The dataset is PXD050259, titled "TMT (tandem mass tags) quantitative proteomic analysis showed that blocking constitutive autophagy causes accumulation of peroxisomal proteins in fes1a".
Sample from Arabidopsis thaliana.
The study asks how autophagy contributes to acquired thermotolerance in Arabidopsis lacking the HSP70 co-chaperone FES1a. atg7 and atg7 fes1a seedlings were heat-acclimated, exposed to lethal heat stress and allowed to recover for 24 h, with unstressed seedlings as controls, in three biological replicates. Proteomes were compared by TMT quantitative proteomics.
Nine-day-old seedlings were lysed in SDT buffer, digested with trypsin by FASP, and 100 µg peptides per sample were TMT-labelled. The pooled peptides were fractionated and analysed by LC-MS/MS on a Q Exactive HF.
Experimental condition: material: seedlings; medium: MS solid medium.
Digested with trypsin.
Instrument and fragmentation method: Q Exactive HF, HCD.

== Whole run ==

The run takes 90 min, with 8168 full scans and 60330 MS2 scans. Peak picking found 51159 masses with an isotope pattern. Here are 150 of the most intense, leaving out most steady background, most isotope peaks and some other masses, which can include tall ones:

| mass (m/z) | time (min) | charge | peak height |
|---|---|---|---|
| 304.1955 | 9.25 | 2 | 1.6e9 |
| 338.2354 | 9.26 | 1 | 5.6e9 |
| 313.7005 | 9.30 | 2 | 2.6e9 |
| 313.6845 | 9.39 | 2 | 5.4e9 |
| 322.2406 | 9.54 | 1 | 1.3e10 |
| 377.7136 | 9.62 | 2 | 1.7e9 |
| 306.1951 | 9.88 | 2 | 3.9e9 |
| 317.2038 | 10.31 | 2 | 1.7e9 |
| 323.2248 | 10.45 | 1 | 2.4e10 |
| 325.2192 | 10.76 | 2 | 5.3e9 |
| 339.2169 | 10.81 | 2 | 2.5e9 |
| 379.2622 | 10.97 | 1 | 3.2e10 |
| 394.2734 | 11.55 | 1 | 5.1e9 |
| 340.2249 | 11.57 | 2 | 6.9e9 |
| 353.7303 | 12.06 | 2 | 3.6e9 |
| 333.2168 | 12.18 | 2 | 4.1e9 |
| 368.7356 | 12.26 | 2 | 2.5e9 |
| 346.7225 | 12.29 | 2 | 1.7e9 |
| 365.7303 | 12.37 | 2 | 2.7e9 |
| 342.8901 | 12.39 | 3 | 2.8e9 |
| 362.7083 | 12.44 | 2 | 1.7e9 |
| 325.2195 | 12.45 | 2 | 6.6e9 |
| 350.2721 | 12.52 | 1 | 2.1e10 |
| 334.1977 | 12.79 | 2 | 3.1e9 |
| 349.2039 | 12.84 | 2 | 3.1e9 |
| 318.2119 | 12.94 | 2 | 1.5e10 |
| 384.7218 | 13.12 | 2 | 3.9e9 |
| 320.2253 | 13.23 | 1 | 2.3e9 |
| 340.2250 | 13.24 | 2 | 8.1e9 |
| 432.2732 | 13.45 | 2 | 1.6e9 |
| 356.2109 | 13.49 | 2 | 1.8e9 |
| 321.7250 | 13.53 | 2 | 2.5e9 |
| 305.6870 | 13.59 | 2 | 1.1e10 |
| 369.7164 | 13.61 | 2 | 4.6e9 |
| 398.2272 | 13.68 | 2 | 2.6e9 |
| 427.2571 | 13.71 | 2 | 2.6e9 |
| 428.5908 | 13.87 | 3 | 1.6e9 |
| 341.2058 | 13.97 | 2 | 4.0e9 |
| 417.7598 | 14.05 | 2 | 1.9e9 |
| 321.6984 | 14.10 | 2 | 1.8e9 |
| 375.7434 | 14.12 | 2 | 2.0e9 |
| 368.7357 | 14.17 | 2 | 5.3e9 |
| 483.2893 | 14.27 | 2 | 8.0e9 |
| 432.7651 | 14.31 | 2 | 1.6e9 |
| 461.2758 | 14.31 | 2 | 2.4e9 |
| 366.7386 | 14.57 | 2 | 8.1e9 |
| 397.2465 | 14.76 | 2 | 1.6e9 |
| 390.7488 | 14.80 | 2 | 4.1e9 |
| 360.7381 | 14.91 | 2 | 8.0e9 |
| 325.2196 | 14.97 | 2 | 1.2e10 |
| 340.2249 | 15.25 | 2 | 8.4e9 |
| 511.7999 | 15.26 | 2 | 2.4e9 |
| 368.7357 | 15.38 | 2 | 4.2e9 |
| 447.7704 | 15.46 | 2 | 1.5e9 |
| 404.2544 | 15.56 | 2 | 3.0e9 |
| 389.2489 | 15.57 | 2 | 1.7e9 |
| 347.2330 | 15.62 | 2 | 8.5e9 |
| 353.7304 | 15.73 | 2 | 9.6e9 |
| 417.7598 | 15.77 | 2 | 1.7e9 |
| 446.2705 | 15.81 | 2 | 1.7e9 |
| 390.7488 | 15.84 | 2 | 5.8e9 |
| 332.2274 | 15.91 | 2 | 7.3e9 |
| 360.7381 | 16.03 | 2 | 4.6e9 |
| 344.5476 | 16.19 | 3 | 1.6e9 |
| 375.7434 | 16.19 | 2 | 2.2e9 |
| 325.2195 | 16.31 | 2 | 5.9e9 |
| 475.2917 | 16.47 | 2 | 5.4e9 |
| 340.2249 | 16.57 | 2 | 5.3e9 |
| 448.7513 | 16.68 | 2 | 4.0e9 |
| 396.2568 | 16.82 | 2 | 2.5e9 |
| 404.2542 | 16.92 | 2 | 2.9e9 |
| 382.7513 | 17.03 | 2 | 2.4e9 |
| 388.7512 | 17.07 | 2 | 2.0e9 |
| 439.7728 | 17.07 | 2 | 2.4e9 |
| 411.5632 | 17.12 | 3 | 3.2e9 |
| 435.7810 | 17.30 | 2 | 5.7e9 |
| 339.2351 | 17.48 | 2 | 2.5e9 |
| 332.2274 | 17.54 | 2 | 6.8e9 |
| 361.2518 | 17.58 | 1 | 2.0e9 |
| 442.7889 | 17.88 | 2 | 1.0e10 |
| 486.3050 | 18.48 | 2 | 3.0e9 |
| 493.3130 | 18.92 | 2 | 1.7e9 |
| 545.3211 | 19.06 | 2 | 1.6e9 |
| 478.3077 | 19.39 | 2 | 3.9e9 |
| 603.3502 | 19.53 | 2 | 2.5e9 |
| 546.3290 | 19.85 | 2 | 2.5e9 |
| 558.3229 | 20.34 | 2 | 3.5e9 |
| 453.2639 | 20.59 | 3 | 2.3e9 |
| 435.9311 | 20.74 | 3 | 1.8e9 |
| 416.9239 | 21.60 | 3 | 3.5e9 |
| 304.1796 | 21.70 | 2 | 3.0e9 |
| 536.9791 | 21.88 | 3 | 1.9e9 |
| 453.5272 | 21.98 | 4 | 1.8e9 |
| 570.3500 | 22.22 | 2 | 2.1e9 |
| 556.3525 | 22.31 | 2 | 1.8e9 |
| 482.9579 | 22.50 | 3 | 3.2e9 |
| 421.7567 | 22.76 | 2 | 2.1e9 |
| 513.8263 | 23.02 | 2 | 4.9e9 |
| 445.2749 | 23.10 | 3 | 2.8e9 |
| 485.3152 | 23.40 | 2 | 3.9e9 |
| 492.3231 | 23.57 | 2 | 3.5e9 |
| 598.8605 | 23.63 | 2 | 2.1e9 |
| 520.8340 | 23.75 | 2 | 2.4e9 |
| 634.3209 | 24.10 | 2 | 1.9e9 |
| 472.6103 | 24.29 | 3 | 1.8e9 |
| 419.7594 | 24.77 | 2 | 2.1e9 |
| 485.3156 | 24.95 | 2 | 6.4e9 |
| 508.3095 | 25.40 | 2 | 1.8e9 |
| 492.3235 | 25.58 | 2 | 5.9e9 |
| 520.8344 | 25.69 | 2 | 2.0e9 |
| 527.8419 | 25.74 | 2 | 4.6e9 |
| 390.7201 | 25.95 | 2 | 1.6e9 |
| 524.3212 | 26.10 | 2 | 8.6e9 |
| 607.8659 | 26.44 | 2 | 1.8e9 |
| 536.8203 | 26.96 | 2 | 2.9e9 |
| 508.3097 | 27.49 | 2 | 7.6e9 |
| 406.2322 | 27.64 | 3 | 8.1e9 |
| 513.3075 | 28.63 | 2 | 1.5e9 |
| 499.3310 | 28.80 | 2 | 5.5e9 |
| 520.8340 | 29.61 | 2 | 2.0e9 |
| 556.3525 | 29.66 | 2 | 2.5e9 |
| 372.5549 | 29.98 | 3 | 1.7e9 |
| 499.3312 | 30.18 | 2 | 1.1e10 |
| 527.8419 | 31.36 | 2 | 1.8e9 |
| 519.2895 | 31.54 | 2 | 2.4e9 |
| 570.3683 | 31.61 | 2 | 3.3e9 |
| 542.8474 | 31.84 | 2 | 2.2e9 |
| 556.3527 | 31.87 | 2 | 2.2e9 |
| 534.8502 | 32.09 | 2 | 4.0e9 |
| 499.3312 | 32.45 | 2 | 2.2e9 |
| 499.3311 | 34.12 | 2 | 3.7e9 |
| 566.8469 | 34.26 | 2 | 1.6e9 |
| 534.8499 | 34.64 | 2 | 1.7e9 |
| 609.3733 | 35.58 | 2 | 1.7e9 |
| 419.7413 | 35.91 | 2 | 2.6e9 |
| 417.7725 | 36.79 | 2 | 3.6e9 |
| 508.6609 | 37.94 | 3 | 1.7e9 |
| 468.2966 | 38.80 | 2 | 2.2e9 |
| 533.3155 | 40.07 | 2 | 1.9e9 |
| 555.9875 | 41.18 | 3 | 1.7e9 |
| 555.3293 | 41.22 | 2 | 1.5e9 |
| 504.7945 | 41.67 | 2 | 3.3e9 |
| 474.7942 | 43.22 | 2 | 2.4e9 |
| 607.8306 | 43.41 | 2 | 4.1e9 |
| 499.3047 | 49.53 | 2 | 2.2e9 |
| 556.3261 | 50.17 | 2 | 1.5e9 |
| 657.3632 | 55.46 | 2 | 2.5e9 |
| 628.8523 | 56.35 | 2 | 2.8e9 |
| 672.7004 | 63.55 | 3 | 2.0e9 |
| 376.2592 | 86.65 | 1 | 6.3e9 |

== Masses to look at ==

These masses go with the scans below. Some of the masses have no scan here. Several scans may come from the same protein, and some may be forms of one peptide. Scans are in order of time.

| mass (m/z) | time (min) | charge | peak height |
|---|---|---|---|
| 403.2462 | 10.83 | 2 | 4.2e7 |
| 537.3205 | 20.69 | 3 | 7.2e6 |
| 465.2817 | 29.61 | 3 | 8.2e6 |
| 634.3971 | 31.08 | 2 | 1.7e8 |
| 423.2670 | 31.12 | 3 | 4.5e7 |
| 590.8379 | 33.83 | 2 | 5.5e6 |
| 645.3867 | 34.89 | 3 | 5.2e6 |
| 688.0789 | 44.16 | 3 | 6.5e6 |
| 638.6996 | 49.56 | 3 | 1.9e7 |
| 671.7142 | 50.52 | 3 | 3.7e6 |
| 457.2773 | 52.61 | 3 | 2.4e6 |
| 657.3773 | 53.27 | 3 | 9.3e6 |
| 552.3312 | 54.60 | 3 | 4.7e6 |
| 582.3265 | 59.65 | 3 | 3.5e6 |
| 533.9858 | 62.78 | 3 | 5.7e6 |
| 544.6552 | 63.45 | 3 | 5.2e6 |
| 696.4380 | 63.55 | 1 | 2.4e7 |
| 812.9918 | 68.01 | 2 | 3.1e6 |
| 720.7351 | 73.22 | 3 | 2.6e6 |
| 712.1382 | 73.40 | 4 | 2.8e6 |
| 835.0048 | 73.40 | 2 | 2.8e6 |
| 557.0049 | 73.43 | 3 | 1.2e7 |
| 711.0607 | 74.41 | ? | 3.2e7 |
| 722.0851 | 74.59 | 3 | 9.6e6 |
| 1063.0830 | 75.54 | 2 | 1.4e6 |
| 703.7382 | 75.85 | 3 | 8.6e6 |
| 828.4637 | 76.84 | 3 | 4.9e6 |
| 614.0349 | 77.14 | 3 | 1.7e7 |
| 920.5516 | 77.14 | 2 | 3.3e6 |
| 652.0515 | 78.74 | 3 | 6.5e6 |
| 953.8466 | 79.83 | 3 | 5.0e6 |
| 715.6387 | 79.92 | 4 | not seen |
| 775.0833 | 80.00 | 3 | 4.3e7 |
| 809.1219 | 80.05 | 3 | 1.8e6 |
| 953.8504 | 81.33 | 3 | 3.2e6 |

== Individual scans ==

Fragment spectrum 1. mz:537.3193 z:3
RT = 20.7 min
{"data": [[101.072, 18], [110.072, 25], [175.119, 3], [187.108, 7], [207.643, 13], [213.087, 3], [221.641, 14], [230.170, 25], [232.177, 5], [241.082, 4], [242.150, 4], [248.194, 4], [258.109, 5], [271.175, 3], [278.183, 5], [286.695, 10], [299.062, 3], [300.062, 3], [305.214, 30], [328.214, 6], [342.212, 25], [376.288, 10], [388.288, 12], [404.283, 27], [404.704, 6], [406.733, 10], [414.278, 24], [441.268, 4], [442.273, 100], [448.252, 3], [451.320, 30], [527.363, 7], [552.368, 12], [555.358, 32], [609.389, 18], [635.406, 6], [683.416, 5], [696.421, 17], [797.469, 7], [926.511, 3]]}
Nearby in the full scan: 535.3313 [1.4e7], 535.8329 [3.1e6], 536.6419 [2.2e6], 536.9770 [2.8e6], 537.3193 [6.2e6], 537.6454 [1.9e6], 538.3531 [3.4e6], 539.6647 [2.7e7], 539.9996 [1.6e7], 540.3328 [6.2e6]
Explained peaks: 101.072 = immonium Q | 110.072 = immonium H | 221.641 = b1++ | 242.150 = int. IQ | 258.109 = int. QE | 278.183 = b2++ | 305.214 = whole tag | 342.212 = b3++ | 406.733 = b4++ | 414.278 = a1 | 442.273 = b1 | 448.252 = b5-H2O++ | 451.320 = y1 | 527.363 = a2 | 552.368 = y2 | 555.358 = b2 | 609.389 = y3 | 683.416 = b3 | 696.421 = y4 | 797.469 = y5 | 926.511 = y6
Possible sequences:
1) [+304.2071]-HIQETSGTK[+304.2071] at M+1 (90%)
From: Enolase 1, chloroplastic (ENO1, Q9C9C4)

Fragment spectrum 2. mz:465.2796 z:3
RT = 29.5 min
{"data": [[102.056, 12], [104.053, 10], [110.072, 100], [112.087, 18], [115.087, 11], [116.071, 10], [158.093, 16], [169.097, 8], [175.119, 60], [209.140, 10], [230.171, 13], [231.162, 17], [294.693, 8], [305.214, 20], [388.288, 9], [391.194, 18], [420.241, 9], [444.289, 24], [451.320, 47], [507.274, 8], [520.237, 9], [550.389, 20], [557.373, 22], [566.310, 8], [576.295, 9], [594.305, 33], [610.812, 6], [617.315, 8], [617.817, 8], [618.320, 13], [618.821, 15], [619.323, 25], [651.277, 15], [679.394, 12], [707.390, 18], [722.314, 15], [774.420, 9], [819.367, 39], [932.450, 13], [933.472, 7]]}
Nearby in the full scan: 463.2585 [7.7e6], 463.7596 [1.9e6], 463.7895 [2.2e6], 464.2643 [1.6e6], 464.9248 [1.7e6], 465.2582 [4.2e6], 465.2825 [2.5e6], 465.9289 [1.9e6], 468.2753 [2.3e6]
Explained peaks: 110.072 = immonium H | 305.214 = whole tag | 420.241 = b1 | 444.289 = y5++ | 451.320 = y1 | 507.274 = b2 | 550.389 = y2 | 566.310 = a3 | 576.295 = b3-H2O | 594.305 = b3 | 679.394 = a4 | 707.390 = b4
Possible sequences:
1) [+304.2071]-DSSIHVK[+304.2071] (90%)
From: COP1-interactive protein 1 (CIP1, F4JZY1)
Probably mixed in: [+304.2071]-RLPAMESER (3+), giving 175.119 = y1 | 391.194 = y3 | 520.237 = y4 | 651.277 = y5 | 722.314 = y6 | 819.367 = y7 | 932.450 = y8

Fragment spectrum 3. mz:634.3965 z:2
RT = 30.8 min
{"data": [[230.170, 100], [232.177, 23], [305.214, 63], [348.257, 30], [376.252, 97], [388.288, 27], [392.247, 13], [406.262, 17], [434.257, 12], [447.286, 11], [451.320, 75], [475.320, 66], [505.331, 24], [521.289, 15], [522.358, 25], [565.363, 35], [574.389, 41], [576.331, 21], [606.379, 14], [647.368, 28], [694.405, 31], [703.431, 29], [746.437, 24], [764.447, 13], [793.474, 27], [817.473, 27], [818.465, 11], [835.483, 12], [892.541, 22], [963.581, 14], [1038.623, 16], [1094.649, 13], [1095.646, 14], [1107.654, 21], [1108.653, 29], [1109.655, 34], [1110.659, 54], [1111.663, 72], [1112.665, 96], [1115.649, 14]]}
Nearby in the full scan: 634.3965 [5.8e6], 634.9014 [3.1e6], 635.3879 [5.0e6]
Explained peaks: 305.214 = whole tag | 348.257 = a1 | 376.252 = b1 | 447.286 = b2 | 451.320 = y1 | 505.331 = y2-NH3 | 522.358 = y2 | 576.331 = b3 | 647.368 = b4 | 746.437 = b5 | 817.473 = b6 | 892.541 = y6
Possible sequences:
1) [+304.2071]-AAEAVAK[+304.2071] (99%)
From: At4g22000 (At4g22000, O65448)

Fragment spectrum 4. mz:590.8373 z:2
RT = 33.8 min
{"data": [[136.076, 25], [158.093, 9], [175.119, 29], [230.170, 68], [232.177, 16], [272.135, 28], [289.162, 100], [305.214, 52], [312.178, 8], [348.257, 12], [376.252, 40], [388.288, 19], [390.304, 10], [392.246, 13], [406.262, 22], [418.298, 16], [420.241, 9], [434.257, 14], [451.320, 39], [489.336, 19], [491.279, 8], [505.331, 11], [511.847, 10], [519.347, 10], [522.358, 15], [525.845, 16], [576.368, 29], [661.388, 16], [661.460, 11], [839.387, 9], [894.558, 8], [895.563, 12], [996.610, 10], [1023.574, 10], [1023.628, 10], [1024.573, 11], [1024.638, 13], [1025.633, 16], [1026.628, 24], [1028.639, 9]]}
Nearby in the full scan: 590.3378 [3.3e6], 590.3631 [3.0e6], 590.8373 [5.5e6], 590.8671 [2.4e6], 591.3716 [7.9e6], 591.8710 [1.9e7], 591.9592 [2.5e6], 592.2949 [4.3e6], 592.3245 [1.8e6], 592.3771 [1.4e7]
Explained peaks: 158.093 = y1-NH3 | 175.119 = y1 | 272.135 = y2-NH3 | 289.162 = y2 | 305.214 = whole tag | 392.246 = b1 | 505.331 = b2 | 576.368 = b3
Possible sequences:
1) [+304.2071]-SIALSDNR at M+1 (98%)
From: COP1-interactive protein 1 (CIP1, F4JZY1)

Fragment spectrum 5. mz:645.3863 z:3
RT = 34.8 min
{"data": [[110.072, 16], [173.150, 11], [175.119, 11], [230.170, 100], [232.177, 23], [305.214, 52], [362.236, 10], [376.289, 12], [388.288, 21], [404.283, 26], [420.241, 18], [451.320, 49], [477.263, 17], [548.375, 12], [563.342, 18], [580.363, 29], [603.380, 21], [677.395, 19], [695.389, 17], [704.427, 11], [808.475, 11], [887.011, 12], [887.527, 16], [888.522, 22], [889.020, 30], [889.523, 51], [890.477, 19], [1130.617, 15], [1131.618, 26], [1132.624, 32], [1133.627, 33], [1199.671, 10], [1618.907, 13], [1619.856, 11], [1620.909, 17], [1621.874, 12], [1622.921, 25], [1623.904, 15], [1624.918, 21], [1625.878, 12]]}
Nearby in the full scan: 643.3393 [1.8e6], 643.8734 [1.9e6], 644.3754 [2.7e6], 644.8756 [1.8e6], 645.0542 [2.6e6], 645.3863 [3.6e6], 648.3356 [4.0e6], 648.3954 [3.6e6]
Explained peaks: 305.214 = whole tag | 362.236 = b1 | 451.320 = y1 | 563.342 = b5++ | 580.363 = y2 | 677.395 = b7++ | 695.389 = y3 | 808.475 = y4
Possible sequences:
1) [+304.2071]-GTK[+304.2071]TEIDEK[+304.2071] at M+1 (99%)
From: COP1-interactive protein 1 (CIP1, F4JZY1)

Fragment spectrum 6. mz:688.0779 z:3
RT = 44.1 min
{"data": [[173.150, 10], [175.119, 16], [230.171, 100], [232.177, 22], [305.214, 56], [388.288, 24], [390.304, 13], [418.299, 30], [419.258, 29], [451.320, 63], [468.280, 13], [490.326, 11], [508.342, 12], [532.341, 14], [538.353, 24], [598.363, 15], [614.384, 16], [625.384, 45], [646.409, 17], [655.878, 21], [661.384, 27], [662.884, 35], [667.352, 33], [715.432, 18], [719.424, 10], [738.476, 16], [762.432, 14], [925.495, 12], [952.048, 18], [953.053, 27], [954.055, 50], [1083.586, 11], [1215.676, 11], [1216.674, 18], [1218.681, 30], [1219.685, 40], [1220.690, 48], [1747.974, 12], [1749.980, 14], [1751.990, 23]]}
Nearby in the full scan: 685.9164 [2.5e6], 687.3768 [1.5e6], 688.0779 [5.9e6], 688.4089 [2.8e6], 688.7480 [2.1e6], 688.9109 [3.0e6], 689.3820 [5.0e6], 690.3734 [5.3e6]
Explained peaks: 305.214 = whole tag | 390.304 = a1 | 418.299 = b1 | 451.320 = y1 | 490.326 = b3++ | 538.353 = y2 | 598.363 = b5++ | 625.384 = y3 | 662.884 = b6++ | 719.424 = b7++ | 1083.586 = y7
Possible sequences:
1) [+304.2071]-LK[+304.2071]ESEEISSK[+304.2071] (99%)
From: COP1-interactive protein 1 (CIP1, F4JZY1)

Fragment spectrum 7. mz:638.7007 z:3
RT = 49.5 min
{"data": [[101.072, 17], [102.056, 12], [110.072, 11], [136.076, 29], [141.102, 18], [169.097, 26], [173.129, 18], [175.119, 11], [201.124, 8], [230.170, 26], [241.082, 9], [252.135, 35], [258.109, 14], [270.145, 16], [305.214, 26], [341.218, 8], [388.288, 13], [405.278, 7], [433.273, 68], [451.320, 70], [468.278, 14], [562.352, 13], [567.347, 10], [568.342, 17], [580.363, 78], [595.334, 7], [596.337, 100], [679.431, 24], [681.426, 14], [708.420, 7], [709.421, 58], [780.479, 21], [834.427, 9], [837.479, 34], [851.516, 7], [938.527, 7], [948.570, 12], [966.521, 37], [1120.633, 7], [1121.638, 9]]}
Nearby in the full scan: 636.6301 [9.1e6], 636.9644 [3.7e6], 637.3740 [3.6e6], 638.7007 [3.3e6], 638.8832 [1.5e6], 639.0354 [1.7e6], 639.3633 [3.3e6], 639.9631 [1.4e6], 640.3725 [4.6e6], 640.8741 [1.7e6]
Explained peaks: 101.072 = immonium Q | 102.056 = immonium E | 136.076 = immonium Y | 141.102 = int. PA-CO | 169.097 = int. PA | 173.129 = int. TV-CO | 201.124 = int. TV | 252.135 = int. PAT-H2O | 258.109 = int. QE | 270.145 = int. PAT | 305.214 = whole tag | 405.278 = a1 | 433.273 = b1 | 451.320 = y1 | 562.352 = y2-H2O | 568.342 = a2 | 580.363 = y2 | 596.337 = b2 | 679.431 = y3 | 681.426 = a3 | 709.421 = b3 | 780.479 = y4 | 837.479 = b4 | 851.516 = y5 | 938.527 = a5 | 948.570 = y6 | 966.521 = b5
Possible sequences:
1) [+304.2071]-QYIQEPATVEK[+304.2071] (99%)
From: Mitochondrial ATP synthase subunit G protein (C24_LOCUS19633, A0A5S9XWZ1)

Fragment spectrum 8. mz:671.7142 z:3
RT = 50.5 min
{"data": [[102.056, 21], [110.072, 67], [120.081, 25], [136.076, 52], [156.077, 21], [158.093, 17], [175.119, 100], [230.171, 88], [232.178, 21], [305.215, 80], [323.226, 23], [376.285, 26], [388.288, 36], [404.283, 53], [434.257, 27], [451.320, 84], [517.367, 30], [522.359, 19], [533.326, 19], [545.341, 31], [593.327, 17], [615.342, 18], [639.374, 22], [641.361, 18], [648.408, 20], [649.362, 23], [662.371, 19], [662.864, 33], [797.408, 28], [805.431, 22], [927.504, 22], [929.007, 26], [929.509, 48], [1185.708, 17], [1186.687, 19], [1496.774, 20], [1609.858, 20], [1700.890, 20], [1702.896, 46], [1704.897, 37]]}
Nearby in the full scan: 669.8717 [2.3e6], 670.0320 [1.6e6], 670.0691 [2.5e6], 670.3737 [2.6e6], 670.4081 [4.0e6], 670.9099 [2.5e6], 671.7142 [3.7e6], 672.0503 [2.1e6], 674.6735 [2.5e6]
Explained peaks: 102.056 = immonium E | 158.093 = y1-NH3 | 175.119 = y1 | 305.215 = whole tag | 376.285 = a1 | 404.283 = b1 | 517.367 = b2 | 648.408 = b3 | 805.431 = y11++ | 1496.774 = y10 | 1609.858 = y11
Possible sequences:
1) [+304.2071]-VLMEESEGNK[+304.2071]IR (90%)
From: UDP-glycosyltransferase 76C2 (UGT76C2, Q9FIA0)

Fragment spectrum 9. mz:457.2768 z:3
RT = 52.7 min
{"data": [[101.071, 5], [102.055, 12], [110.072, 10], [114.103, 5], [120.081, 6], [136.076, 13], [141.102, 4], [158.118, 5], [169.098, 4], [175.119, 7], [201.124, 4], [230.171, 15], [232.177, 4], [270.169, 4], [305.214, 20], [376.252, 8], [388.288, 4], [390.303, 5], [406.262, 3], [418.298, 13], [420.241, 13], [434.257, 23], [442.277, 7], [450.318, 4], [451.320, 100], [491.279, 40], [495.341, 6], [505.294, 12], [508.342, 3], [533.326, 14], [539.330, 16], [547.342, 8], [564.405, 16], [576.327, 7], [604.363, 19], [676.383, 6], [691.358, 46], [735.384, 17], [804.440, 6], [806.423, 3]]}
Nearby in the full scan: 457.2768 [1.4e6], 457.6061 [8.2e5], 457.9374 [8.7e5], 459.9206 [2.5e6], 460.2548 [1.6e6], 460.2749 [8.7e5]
Explained peaks: 305.214 = whole tag | 420.241 = b1 | 451.320 = y1 | 491.279 = b2 | 564.405 = y2 | 604.363 = b3 | 806.423 = b5
Possible sequences:
1) [+304.2071]-DALSDLK[+304.2071] (70%)
2) [+304.2071]-DLSDAIK[+304.2071] (10%)
3) none of these (20%)
Another sequence also explains some of the peaks.
From: Magnesium-chelatase subunit ChlD, chloroplastic (CHLD, Q9SJE1), if the peptide is right

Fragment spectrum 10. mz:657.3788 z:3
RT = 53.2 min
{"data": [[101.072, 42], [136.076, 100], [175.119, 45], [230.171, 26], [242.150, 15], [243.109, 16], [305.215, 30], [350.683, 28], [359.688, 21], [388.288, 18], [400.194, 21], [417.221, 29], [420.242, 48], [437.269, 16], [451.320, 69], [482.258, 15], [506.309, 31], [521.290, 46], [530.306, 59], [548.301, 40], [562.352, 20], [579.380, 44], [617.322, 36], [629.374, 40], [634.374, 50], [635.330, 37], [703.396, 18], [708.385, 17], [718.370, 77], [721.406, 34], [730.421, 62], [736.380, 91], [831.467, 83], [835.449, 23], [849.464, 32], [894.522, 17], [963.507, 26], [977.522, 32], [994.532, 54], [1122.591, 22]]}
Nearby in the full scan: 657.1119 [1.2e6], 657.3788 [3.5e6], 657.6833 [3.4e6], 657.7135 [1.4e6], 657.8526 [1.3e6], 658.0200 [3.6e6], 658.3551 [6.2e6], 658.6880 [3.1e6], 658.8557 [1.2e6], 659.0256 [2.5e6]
Explained peaks: 101.072 = immonium Q | 305.215 = whole tag | 451.320 = y1 | 521.290 = b2 | 562.352 = y2-NH3 | 579.380 = y2 | 634.374 = b3 | 703.396 = b4-H2O | 721.406 = b4 | 835.449 = b5 | 894.522 = y5 | 963.507 = b6
Possible sequences:
1) [+304.2071]-SELSNQITDVQK[+304.2071] (90%)
From: COP1-interactive protein 1 (CIP1, F4JZY1)

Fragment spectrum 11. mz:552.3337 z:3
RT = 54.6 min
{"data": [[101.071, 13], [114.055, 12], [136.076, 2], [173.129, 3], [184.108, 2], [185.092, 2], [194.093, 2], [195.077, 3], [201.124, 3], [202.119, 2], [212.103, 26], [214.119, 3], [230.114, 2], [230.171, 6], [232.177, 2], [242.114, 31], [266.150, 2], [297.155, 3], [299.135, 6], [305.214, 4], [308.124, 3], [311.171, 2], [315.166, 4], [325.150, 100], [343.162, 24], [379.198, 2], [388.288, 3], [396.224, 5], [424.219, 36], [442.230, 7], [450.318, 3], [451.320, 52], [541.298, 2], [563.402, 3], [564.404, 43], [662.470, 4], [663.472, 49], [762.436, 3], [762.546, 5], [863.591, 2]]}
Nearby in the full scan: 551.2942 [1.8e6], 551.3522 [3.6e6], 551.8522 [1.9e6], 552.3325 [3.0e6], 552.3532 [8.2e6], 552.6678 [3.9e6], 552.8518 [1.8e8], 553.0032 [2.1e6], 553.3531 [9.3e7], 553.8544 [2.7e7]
Explained peaks: 101.071 = immonium Q | 305.214 = whole tag | 451.320 = y1 | 762.436 = b4
Possible sequences:
1) [+304.2071]-VTEQVLTEK[+304.2071] (55%)
2) none of these (45%)
From: COP1-interactive protein 1 (CIP1, F4JZY1), if the peptide is right

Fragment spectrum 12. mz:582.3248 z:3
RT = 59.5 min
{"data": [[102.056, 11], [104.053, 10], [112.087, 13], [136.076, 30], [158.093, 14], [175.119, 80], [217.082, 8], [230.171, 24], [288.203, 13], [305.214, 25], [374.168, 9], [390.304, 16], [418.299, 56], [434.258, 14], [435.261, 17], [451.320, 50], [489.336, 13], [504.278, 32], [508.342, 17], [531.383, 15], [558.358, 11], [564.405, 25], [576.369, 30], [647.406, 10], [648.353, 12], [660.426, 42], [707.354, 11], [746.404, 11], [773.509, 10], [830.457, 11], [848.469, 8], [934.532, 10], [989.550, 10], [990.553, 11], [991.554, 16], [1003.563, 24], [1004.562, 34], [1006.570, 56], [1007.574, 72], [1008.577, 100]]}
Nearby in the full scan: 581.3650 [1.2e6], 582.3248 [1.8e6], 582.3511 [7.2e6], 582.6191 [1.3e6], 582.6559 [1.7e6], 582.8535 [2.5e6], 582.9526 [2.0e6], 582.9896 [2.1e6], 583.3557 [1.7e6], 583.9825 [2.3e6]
Explained peaks: nothing assigned
Possible sequences: not identified

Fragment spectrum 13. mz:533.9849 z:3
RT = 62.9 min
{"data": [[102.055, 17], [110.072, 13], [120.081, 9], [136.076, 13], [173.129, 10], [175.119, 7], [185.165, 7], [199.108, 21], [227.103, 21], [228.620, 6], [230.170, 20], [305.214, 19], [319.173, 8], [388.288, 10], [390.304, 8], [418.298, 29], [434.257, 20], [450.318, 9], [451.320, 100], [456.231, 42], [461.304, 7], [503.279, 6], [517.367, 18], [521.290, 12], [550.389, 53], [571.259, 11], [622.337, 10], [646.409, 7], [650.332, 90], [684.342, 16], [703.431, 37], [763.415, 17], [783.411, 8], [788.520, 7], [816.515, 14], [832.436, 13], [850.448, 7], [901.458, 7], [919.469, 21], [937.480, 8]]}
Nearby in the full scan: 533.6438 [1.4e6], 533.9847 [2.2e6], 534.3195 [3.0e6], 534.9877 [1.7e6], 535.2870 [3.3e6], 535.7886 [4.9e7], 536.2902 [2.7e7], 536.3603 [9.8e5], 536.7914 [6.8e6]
Explained peaks: 102.055 = immonium E | 305.214 = whole tag | 434.257 = b1 | 451.320 = y1 | 503.279 = b2-H2O | 521.290 = b2 | 550.389 = y2 | 622.337 = a3 | 650.332 = b3 | 763.415 = b4 | 832.436 = b5-H2O | 850.448 = b5 | 919.469 = b6-H2O | 937.480 = b6
Possible sequences:
1) [+304.2071]-ESELSSLVK[+304.2071] (99%)
From: COP1-interactive protein 1 (CIP1, F4JZY1)

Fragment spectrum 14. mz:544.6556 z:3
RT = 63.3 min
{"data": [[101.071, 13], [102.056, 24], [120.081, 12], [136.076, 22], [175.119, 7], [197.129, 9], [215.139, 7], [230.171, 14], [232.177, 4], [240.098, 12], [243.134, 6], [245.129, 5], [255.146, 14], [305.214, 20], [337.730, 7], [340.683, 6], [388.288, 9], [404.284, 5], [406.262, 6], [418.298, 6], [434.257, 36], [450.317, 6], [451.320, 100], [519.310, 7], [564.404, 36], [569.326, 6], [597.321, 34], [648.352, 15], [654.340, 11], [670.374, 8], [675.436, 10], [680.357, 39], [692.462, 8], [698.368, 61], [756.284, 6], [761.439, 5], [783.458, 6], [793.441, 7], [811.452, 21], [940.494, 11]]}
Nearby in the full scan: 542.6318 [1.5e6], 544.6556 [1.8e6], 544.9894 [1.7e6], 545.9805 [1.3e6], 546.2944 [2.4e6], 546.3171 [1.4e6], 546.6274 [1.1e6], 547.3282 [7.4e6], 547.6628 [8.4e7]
Explained peaks: 101.071 = immonium Q | 102.056 = immonium E | 136.076 = immonium Y | 197.129 = int. TL-H2O | 215.139 = int. TL | 243.134 = int. LE | 305.214 = whole tag | 406.262 = a1 | 434.257 = b1 | 451.320 = y1 | 564.404 = y2 | 569.326 = a2 | 597.321 = b2 | 670.374 = a3 | 675.436 = y3-NH3 | 680.357 = b3-H2O | 692.462 = y3 | 698.368 = b3 | 783.458 = a4 | 793.441 = b4-H2O | 811.452 = b4 | 940.494 = b5
Possible sequences:
1) [+304.2071]-EYTLEQLK[+304.2071] (99%)
From: Serine/threonine-protein kinase BSK3 (BSK3, Q8W4L3)

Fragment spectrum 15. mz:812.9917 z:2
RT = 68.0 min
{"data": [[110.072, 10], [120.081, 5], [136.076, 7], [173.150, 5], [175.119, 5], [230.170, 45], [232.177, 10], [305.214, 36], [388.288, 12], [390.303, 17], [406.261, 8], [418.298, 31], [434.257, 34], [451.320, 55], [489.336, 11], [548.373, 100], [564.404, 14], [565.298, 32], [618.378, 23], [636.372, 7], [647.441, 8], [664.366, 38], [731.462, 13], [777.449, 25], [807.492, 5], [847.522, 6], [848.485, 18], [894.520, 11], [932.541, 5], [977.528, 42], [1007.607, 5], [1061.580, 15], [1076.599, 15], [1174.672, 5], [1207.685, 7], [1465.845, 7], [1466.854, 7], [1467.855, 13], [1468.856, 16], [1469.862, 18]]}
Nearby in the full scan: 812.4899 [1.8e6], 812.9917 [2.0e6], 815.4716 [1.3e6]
Explained peaks: 305.214 = whole tag | 390.303 = a1 | 418.298 = b1 | 451.320 = y1 | 489.336 = b2 | 564.404 = y2 | 618.378 = b3 | 731.462 = b4 | 807.492 = y4 | 894.520 = y5 | 932.541 = b6 | 1007.607 = y6 | 1061.580 = b7 | 1174.672 = b8 | 1207.685 = y8
Possible sequences:
1) [+304.2071]-IAELSNEIK[+304.2071] (99%)
From: COP1-interactive protein 1 (CIP1, F4JZY1)

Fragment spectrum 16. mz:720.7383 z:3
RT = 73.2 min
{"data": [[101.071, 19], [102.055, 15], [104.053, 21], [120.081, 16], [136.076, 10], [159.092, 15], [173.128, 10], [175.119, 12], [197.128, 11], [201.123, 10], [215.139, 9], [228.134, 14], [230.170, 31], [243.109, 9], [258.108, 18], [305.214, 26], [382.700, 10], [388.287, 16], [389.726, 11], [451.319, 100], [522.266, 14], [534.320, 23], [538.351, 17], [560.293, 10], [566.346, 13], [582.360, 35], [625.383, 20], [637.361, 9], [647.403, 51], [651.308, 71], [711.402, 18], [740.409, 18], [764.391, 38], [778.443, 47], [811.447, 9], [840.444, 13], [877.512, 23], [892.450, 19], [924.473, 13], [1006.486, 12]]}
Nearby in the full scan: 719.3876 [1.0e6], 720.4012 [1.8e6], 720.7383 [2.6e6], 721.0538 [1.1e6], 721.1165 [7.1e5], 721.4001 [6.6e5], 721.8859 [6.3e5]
Explained peaks: 101.071 = immonium Q | 102.055 = immonium E | 104.053 = immonium M | 305.214 = whole tag | 451.319 = y1 | 534.320 = b2 | 538.351 = y2 | 625.383 = y3 | 647.403 = b3 | 740.409 = y4 | 778.443 = b4 | 811.447 = y5 | 877.512 = b5
Possible sequences:
1) [+304.2071]-TQIMVQELTADSSK[+304.2071] at M+1 (99%)
From: COP1-interactive protein 1 (CIP1, F4JZY1)

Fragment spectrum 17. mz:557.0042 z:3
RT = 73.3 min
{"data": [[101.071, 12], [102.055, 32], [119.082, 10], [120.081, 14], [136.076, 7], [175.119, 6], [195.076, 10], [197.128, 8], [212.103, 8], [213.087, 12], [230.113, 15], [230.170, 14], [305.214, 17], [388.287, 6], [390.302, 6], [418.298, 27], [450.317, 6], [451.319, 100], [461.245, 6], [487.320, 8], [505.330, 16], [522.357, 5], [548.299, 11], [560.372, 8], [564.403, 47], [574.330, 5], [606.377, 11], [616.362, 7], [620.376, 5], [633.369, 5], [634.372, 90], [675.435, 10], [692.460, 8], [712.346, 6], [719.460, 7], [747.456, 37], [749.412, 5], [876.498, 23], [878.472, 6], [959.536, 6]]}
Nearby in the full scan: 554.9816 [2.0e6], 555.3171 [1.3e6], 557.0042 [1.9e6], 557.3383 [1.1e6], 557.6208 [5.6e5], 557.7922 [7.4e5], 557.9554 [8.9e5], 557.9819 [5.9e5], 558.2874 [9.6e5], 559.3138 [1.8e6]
Explained peaks: 101.071 = immonium Q | 102.055 = immonium E | 212.103 = int. TQ-H2O | 230.113 = int. TQ | 305.214 = whole tag | 390.302 = a1 | 418.298 = b1 | 451.319 = y1 | 487.320 = b2-H2O | 505.330 = b2 | 564.403 = y2 | 574.330 = y7-NH3++ | 606.377 = a3 | 616.362 = b3-H2O | 634.372 = b3 | 675.435 = y3-NH3 | 692.460 = y3 | 719.460 = a4 | 747.456 = b4 | 876.498 = b5 | 959.536 = b6-H2O
Possible sequences:
1) [+304.2071]-LSELETQLK[+304.2071] (99%)
From: COP1-interactive protein 1 (CIP1, F4JZY1)

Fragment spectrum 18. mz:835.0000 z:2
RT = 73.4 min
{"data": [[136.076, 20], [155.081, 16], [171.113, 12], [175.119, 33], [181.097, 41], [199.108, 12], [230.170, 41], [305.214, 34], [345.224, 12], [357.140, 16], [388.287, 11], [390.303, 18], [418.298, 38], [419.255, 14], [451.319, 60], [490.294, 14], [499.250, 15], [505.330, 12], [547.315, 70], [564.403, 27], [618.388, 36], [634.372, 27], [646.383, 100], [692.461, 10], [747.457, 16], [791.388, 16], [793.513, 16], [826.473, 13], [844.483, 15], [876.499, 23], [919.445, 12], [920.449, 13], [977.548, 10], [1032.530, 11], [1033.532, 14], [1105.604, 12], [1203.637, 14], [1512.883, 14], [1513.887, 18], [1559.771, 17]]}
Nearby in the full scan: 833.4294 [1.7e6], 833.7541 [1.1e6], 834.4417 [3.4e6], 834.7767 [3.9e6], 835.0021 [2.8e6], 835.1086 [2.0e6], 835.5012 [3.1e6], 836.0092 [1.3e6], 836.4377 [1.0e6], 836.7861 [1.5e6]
The same neutral mass as scan 17, in a different charge state and at about the same time. Recurring here: that scan's b1, b2, b3, b4, b5, y1, y2 and y3.
Explained peaks: 305.214 = whole tag | 390.303 = a1 | 418.298 = b1 | 451.319 = y1 | 505.330 = b2 | 564.403 = y2 | 634.372 = b3 | 692.461 = y3 | 747.457 = b4 | 793.513 = y4 | 876.499 = b5 | 977.548 = b6 | 1105.604 = b7
Possible sequences:
1) [+304.2071]-LSELETQLK[+304.2071] (90%)
From: COP1-interactive protein 1 (CIP1, F4JZY1)

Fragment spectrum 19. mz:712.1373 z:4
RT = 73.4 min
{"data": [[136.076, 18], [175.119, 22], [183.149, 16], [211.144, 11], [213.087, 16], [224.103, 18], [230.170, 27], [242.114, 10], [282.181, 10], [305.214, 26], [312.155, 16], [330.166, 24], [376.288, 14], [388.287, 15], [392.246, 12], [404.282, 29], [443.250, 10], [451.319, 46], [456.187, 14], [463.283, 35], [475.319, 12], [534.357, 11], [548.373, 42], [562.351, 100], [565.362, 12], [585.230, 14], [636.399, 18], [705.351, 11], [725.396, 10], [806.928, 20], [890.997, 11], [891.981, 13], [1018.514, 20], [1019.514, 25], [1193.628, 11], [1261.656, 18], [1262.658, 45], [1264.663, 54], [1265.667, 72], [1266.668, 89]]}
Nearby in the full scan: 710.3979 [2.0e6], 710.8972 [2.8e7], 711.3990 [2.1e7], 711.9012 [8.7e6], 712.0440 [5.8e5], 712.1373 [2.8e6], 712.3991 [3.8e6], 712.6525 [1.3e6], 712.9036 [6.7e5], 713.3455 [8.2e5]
Explained peaks: 136.076 = immonium Y | 224.103 = int. PSG-H2O | 242.114 = int. PSG | 305.214 = whole tag | 392.246 = b1 | 451.319 = y1 | 463.283 = b2 | 534.357 = a3 | 562.351 = b3 | 725.396 = y10++ | 806.928 = y11++ | 891.981 = y13++
Possible sequences:
1) [+304.2071]-SAVPSGASTGIYEALELRDGDK[+304.2071] at M+1 (90%)
From: Enolase 1, chloroplastic (ENO1, Q9C9C4)

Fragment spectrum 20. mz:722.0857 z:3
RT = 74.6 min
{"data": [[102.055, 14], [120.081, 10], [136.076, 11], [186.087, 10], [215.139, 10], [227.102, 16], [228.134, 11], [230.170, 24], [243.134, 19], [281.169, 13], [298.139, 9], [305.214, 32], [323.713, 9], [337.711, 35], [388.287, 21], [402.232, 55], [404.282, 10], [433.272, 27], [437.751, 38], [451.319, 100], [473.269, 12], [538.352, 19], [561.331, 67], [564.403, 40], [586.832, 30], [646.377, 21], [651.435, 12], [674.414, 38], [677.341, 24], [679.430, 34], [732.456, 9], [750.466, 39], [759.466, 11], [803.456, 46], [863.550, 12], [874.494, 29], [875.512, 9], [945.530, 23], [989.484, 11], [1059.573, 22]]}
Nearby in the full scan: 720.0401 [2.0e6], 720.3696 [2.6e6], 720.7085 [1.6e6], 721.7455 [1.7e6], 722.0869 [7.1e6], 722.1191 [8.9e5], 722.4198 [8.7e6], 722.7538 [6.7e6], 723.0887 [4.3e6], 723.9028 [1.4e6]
Explained peaks: 102.055 = immonium E | 186.087 = int. AN | 215.139 = int. IE-CO | 228.134 = int. NL | 243.134 = int. IE | 305.214 = whole tag | 433.272 = b1 | 451.319 = y1 | 561.331 = b2 | 564.403 = y2 | 674.414 = b3 | 679.430 = y3 | 732.456 = y4-H2O | 750.466 = y4 | 803.456 = b4 | 863.550 = y5 | 874.494 = b5 | 945.530 = b6 | 1059.573 = b7
Possible sequences:
1) [+304.2071]-QQIEAANLEIADLK[+304.2071] (99%)
From: COP1-interactive protein 1 (CIP1, F4JZY1)

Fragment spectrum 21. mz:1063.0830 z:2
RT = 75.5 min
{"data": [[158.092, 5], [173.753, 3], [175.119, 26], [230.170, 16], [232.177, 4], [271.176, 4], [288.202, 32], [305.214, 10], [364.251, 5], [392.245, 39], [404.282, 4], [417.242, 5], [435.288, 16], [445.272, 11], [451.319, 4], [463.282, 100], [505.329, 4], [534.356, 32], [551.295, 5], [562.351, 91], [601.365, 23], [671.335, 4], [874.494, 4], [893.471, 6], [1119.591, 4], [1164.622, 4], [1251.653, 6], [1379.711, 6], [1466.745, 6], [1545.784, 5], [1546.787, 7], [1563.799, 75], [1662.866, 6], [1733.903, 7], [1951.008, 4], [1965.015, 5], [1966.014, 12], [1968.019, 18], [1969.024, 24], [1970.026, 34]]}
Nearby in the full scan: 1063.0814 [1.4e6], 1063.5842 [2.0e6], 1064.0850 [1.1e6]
Explained peaks: 158.092 = y1-NH3 | 175.119 = y1 | 271.176 = y2-NH3 | 288.202 = y2 | 305.214 = whole tag | 364.251 = a1 | 392.245 = b1 | 417.242 = y3 | 435.288 = a2 | 445.272 = b2-H2O | 463.282 = b2 | 534.356 = a3 | 562.351 = b3 | 601.365 = y5 | 874.494 = b7 | 893.471 = y7 | 1119.591 = b10 | 1164.622 = y10 | 1251.653 = y11 | 1379.711 = y13 | 1466.745 = y14 | 1545.784 = y15-H2O | 1546.787 = y15-H2O iso1 | 1563.799 = y15 | 1662.866 = y16 | 1733.903 = y17
Possible sequences:
1) [+304.2071]-SAVPSGASTGIYEALELR (99%)
From: Enolase 1, chloroplastic (ENO1, Q9C9C4)

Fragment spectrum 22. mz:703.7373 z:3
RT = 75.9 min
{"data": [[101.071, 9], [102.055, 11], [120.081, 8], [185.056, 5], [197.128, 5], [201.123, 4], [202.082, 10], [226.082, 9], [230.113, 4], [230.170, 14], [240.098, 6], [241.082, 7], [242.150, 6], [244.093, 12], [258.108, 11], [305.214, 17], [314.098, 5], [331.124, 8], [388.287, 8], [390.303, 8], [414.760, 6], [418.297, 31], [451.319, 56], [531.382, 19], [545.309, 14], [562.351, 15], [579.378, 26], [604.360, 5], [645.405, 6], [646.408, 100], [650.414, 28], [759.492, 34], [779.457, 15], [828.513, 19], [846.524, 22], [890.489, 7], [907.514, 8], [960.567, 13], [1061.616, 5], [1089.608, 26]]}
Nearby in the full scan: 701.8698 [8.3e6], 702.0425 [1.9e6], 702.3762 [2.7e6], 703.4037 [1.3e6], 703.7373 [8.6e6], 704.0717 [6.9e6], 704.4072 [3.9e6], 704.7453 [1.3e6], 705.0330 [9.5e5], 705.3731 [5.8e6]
Explained peaks: 101.071 = immonium Q | 102.055 = immonium E | 201.123 = int. IS | 202.082 = int. SN | 226.082 = int. NE-H2O | 230.113 = int. QE-CO | 240.098 = int. QE-H2O | 242.150 = int. IQ | 244.093 = int. NE | 258.108 = int. QE | 305.214 = whole tag | 331.124 = int. SNE | 390.303 = a1 | 418.297 = b1 | 451.319 = y1 | 531.382 = b2 | 562.351 = y2-NH3 | 579.378 = y2 | 646.408 = b3 | 650.414 = y3 | 759.492 = b4 | 779.457 = y4 | 828.513 = b5-H2O | 846.524 = b5 | 890.489 = y5-NH3 | 907.514 = y5 | 960.567 = b6 | 1061.616 = a7 | 1089.608 = b7
Possible sequences:
1) [+304.2071]-ILDISNEIQEAQK[+304.2071] (99%)
From: COP1-interactive protein 1 (CIP1, F4JZY1)

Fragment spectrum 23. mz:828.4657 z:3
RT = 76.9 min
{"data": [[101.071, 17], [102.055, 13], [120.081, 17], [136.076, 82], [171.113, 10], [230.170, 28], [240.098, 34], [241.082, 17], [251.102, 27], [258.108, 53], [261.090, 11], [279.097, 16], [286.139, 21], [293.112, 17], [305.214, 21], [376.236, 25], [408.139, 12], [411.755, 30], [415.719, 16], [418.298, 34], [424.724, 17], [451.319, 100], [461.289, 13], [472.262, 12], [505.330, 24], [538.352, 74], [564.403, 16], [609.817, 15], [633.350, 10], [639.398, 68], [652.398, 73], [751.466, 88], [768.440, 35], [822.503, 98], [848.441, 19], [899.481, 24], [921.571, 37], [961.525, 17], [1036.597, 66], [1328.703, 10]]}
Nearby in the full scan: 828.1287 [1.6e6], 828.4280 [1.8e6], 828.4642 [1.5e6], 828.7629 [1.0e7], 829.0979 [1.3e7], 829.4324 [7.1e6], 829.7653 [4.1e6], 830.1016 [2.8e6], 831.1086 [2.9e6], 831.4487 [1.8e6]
Explained peaks: 101.071 = immonium Q | 102.055 = immonium E | 305.214 = whole tag | 451.319 = y1 | 564.403 = y2 | 633.350 = b3 | 848.441 = b5 | 961.525 = b6
Possible sequences:
1) [+304.2071]-EAQNTIQELVSESGQLK[+304.2071] at M+1 (80%)
2) none of these (20%)
From: COP1-interactive protein 1 (CIP1, F4JZY1), if the peptide is right

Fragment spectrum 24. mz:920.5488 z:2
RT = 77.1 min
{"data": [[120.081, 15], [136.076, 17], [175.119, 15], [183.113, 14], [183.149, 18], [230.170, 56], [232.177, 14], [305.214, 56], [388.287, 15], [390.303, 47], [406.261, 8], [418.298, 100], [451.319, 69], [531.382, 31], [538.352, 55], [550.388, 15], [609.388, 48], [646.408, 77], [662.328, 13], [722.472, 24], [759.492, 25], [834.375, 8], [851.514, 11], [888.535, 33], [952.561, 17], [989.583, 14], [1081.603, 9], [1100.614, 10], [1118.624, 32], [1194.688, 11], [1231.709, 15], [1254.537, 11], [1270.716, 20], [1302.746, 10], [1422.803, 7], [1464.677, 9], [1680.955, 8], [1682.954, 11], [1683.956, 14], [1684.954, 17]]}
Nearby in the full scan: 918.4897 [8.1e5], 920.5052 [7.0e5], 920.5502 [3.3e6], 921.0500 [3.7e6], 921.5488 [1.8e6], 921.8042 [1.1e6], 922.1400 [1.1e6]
Explained peaks: 305.214 = whole tag | 390.303 = a1 | 418.298 = b1 | 451.319 = y1 | 531.382 = b2 | 538.352 = y2 | 609.388 = y3 | 646.408 = b3 | 722.472 = y4 | 759.492 = b4 | 851.514 = y5 | 888.535 = b5 | 952.561 = y6 | 989.583 = b6 | 1081.603 = y7 | 1100.614 = b7-H2O | 1118.624 = b7 | 1194.688 = y8 | 1231.709 = b8 | 1302.746 = b9 | 1422.803 = y10
Possible sequences:
1) [+304.2071]-IIDLETEIASK[+304.2071] (99%)
From: COP1-interactive protein 1 (CIP1, F4JZY1)

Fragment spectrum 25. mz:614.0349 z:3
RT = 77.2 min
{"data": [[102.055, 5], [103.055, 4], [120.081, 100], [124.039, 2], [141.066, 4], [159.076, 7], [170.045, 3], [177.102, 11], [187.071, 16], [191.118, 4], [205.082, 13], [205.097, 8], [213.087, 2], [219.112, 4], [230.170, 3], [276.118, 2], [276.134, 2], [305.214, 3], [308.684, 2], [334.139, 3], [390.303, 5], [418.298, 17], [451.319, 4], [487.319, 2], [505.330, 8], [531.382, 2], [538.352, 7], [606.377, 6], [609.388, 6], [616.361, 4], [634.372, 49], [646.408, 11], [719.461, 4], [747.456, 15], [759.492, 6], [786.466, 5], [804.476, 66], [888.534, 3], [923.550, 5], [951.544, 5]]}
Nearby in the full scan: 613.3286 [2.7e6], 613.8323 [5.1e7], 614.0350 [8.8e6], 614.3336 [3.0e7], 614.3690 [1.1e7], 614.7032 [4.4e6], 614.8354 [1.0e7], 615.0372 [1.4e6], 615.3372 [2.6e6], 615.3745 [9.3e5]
Same neutral mass as scan 24, in a different charge state and at about the same time. Recurring here: scan 24's b1, b2, b3, b4, b5, y1, y2 and y3.
Explained peaks: 102.055 = immonium E | 305.214 = whole tag | 390.303 = a1 | 418.298 = b1 | 451.319 = y1 | 531.382 = b2 | 538.352 = y2 | 609.388 = y3 | 646.408 = b3 | 759.492 = b4 | 888.534 = b5
Possible sequences:
1) [+304.2071]-IIDLETEIASK[+304.2071] (90%)
From: COP1-interactive protein 1 (CIP1, F4JZY1)

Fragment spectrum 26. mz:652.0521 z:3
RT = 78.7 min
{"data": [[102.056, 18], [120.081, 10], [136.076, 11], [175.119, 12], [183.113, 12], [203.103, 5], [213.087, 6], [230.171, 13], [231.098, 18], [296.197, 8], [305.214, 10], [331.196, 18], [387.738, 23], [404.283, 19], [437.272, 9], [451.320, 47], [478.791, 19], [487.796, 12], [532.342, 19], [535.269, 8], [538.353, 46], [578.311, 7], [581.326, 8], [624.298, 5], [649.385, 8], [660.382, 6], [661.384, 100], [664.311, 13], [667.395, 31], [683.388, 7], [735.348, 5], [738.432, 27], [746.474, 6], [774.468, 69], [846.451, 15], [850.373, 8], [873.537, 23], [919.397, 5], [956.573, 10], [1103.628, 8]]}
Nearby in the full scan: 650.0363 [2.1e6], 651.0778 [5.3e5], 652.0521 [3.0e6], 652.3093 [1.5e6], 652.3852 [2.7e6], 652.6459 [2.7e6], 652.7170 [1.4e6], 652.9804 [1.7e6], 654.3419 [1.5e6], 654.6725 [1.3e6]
Explained peaks: 102.056 = immonium E | 203.103 = int. TE-CO | 213.087 = int. TE-H2O | 231.098 = int. TE | 305.214 = whole tag | 404.283 = b1 | 451.320 = y1 | 532.342 = b2 | 538.353 = y2 | 649.385 = y3-H2O | 661.384 = b3 | 667.395 = y3 | 738.432 = y4 | 746.474 = a4 | 774.468 = b4 | 873.537 = b5 | 956.573 = b6-H2O | 1103.628 = b7
Possible sequences:
1) [+304.2071]-VQELVTELAESK[+304.2071] (99%)
From: COP1-interactive protein 1 (CIP1, F4JZY1)

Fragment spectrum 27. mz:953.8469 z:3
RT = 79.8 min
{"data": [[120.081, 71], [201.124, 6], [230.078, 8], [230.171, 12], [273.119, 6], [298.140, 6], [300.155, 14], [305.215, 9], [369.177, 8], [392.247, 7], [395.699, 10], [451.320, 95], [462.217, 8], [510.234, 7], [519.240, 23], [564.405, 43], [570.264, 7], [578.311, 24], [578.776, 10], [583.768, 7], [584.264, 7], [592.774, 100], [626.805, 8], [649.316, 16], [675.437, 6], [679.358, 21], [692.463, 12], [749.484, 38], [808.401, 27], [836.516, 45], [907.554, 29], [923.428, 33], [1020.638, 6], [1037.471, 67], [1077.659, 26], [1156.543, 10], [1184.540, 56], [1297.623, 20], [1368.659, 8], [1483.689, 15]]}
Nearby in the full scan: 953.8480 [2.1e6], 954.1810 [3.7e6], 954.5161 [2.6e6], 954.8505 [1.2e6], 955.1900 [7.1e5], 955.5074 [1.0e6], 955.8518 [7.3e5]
Explained peaks: 120.081 = immonium F | 201.124 = int. LS | 230.078 = int. DN | 273.119 = int. SGQ | 300.155 = int. IAD | 305.215 = whole tag | 392.247 = b1 | 451.320 = y1 | 564.405 = y2 | 578.311 = b3 | 675.437 = y3-NH3 | 679.358 = b4 | 692.463 = y3 | 749.484 = y4 | 808.401 = b5 | 836.516 = y5 | 907.554 = y6 | 923.428 = b6 | 1020.638 = y7 | 1037.471 = b7 | 1077.659 = y8 | 1156.543 = a8 | 1184.540 = b8 | 1297.623 = b9 | 1368.659 = b10 | 1483.689 = b11
Possible sequences:
1) [+304.2071]-SGETEDNFIADLSVGLASGQIK[+304.2071] (99%)
From: Enolase 1, chloroplastic (ENO1, Q9C9C4)

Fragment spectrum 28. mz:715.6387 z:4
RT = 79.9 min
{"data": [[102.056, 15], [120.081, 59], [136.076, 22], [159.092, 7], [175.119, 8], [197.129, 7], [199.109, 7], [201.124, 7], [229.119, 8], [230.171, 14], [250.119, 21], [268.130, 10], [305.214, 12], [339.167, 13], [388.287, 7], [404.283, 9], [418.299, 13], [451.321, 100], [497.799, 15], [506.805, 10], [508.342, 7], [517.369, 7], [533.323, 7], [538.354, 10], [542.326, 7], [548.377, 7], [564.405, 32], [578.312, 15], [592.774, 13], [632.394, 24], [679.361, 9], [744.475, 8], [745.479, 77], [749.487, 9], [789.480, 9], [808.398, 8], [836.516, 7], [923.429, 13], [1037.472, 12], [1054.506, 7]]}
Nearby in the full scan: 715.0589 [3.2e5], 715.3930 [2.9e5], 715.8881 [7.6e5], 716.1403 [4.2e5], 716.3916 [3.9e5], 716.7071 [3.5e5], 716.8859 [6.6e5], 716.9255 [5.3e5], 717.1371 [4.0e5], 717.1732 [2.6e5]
The same neutral mass as scan 27, at another charge and at about the same time. Recurring here: that scan's b4, b5, b6, b7, y1, y2, y4 and y5.
Explained peaks: 102.056 = immonium E | 120.081 = immonium F | 201.124 = int. LS | 229.119 = int. DL | 305.214 = whole tag | 451.321 = y1 | 564.405 = y2 | 578.312 = b3 | 679.361 = b4 | 749.487 = y4 | 808.398 = b5 | 836.516 = y5 | 923.429 = b6 | 1037.472 = b7
Possible sequences:
1) [+304.2071]-SGETEDNFIADLSVGLASGQIK[+304.2071] (90%)
From: Enolase 1, chloroplastic (ENO1, Q9C9C4)

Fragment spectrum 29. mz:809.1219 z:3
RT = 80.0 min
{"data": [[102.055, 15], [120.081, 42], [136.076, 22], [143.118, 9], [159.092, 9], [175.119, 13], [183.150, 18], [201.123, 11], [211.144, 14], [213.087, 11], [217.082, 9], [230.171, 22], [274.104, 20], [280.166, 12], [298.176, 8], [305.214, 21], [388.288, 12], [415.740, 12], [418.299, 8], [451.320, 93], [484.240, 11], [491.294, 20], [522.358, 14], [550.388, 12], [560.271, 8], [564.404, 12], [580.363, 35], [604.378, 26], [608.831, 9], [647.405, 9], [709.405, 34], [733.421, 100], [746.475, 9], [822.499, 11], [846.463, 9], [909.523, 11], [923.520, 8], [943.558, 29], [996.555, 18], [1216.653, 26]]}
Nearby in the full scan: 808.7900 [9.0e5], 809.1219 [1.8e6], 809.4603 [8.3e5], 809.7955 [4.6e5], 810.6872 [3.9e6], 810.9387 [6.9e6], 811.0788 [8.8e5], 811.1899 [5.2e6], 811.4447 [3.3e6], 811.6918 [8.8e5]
Explained peaks: 102.055 = immonium E | 159.092 = immonium W | 183.150 = int. PL-CO | 201.123 = int. LS | 211.144 = int. PL | 217.082 = int. SE | 274.104 = int. SEG | 280.166 = int. PLS-H2O | 298.176 = int. PLS | 305.214 = whole tag | 451.320 = y1 | 484.240 = int. PLSEG | 491.294 = b1 | 580.363 = y2 | 604.378 = b2 | 709.405 = y3 | 733.421 = b3 | 909.523 = y5 | 943.558 = b5 | 996.555 = y6 | 1216.653 = b8
Possible sequences:
1) [+304.2071]-WIEPLSEGLVSSLEEK[+304.2071] at M+1 (99%)
From: UDP-glycosyltransferase 76C2 (UGT76C2, Q9FIA0)

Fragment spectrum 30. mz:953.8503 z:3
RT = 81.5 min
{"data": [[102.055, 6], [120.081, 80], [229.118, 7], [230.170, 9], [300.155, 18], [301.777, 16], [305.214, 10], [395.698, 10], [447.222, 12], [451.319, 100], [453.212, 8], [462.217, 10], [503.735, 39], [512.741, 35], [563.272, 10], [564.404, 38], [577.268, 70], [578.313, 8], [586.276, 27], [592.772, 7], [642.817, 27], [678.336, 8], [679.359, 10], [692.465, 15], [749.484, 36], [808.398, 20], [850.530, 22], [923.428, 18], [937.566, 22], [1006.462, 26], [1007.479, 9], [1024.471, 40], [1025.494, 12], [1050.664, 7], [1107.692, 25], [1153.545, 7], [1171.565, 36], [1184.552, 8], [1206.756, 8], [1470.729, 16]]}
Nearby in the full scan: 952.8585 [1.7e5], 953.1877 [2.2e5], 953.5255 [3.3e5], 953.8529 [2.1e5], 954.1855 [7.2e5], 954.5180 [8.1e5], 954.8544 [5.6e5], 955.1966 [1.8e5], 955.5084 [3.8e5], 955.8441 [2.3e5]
The same neutral mass as scan 28, at another charge, but 2 min later. The peaks in common include that scan's b3, b4, b5, b6, y1, y2 and y4.
Explained peaks: 102.055 = immonium E | 120.081 = immonium F | 300.155 = int. IAD | 305.214 = whole tag | 447.222 = int. FIAD | 451.319 = y1 | 564.404 = y2 | 578.313 = b3 | 679.359 = b4 | 692.465 = y3 | 749.484 = y4 | 808.398 = b5 | 923.428 = b6 | 1184.552 = b8
Possible sequences:
1) [+304.2071]-SGETEDNFIADLSVGLASGQIK[+304.2071] (90%)
From: Enolase 1, chloroplastic (ENO1, Q9C9C4)

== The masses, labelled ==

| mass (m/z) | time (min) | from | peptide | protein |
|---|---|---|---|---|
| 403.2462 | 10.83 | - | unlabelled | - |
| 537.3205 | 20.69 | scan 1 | [+304.2071]-HIQETSGTK[+304.2071] at M+1 | ENO1 |
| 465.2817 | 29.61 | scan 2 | [+304.2071]-DSSIHVK[+304.2071] | CIP1 |
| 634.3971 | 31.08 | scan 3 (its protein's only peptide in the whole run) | [+304.2071]-AAEAVAK[+304.2071] | At4g22000 (O65448) (rests on one peptide) |
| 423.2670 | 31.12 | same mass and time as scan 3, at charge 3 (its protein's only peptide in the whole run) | [+304.2071]-AAEAVAK[+304.2071] | At4g22000 (O65448) (rests on one peptide) |
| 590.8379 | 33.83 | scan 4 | [+304.2071]-SIALSDNR at M+1 | CIP1 |
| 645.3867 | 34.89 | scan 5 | [+304.2071]-GTK[+304.2071]TEIDEK[+304.2071] at M+1 | CIP1 |
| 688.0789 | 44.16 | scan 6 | [+304.2071]-LK[+304.2071]ESEEISSK[+304.2071] | CIP1 |
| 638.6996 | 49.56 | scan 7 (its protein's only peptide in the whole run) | [+304.2071]-QYIQEPATVEK[+304.2071] | Mitochondrial ATP synthase subunit G protein (A0A5S9XWZ1) (rests on one peptide) |
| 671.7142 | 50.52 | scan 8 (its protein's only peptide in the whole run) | [+304.2071]-VLMEESEGNK[+304.2071]IR | UGT76C2 (rests on one peptide) |
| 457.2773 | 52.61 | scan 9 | [+304.2071]-DALSDLK[+304.2071] (uncertain) | CHLD, if the peptide is right |
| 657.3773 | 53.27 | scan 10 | [+304.2071]-SELSNQITDVQK[+304.2071] | CIP1 |
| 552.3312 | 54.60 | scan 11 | [+304.2071]-VTEQVLTEK[+304.2071] (uncertain) | CIP1, if the peptide is right |
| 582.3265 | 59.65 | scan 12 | unlabelled | - |
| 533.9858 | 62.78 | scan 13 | [+304.2071]-ESELSSLVK[+304.2071] | CIP1 |
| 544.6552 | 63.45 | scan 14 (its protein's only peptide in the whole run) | [+304.2071]-EYTLEQLK[+304.2071] | BSK3 (rests on one peptide) |
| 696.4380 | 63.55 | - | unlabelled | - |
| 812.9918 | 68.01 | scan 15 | [+304.2071]-IAELSNEIK[+304.2071] | CIP1 |
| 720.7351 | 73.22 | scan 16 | [+304.2071]-TQIMVQELTADSSK[+304.2071] at M+1 | CIP1 |
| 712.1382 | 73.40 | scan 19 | [+304.2071]-SAVPSGASTGIYEALELRDGDK[+304.2071] at M+1 | ENO1 |
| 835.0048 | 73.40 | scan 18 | [+304.2071]-LSELETQLK[+304.2071] | CIP1 |
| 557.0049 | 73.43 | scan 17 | [+304.2071]-LSELETQLK[+304.2071] | CIP1 |
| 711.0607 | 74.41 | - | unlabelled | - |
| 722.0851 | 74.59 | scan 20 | [+304.2071]-QQIEAANLEIADLK[+304.2071] | CIP1 |
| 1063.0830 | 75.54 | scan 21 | [+304.2071]-SAVPSGASTGIYEALELR | ENO1 |
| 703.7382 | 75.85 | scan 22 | [+304.2071]-ILDISNEIQEAQK[+304.2071] | CIP1 |
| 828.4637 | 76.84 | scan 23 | [+304.2071]-EAQNTIQELVSESGQLK[+304.2071] at M+1 (uncertain) | CIP1, if the peptide is right |
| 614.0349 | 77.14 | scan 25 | [+304.2071]-IIDLETEIASK[+304.2071] | CIP1 |
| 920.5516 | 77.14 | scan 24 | [+304.2071]-IIDLETEIASK[+304.2071] | CIP1 |
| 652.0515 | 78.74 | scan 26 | [+304.2071]-VQELVTELAESK[+304.2071] | CIP1 |
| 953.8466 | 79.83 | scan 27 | [+304.2071]-SGETEDNFIADLSVGLASGQIK[+304.2071] | ENO1 |
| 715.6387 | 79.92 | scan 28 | [+304.2071]-SGETEDNFIADLSVGLASGQIK[+304.2071] | ENO1 |
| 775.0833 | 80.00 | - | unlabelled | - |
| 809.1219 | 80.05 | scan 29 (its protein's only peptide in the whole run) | [+304.2071]-WIEPLSEGLVSSLEEK[+304.2071] at M+1 | UGT76C2 (rests on one peptide) |
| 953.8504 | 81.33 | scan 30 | [+304.2071]-SGETEDNFIADLSVGLASGQIK[+304.2071] | ENO1 |

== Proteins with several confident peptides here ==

- Scans 1, 19, 21, 27, 28 and 30: 4 peptides of Enolase 1, chloroplastic (ENO1, Q9C9C4). These scans cover residues 80-101, 178-186 and 420-441 of its 477 residues.
- Scans 2, 4, 5, 6, 10, 13, 15, 16, 17, 18, 20, 22, 24, 25 and 26: 13 peptides of COP1-interactive protein 1 (CIP1, F4JZY1). These scans cover residues 28-36, 133-146, 170-179, 192-199, 520-526, 560-568, 680-688, 715-727, 768-776, 817-828, 989-1002, 1049-1059 and 1296-1307 of its 1586 residues. Scans 11 and 23 may belong here too.
- Scans 8 and 29: 2 peptides of UDP-glycosyltransferase 76C2 (UGT76C2, Q9FIA0). These scans cover residues 309-324 and 405-416 of its 450 residues.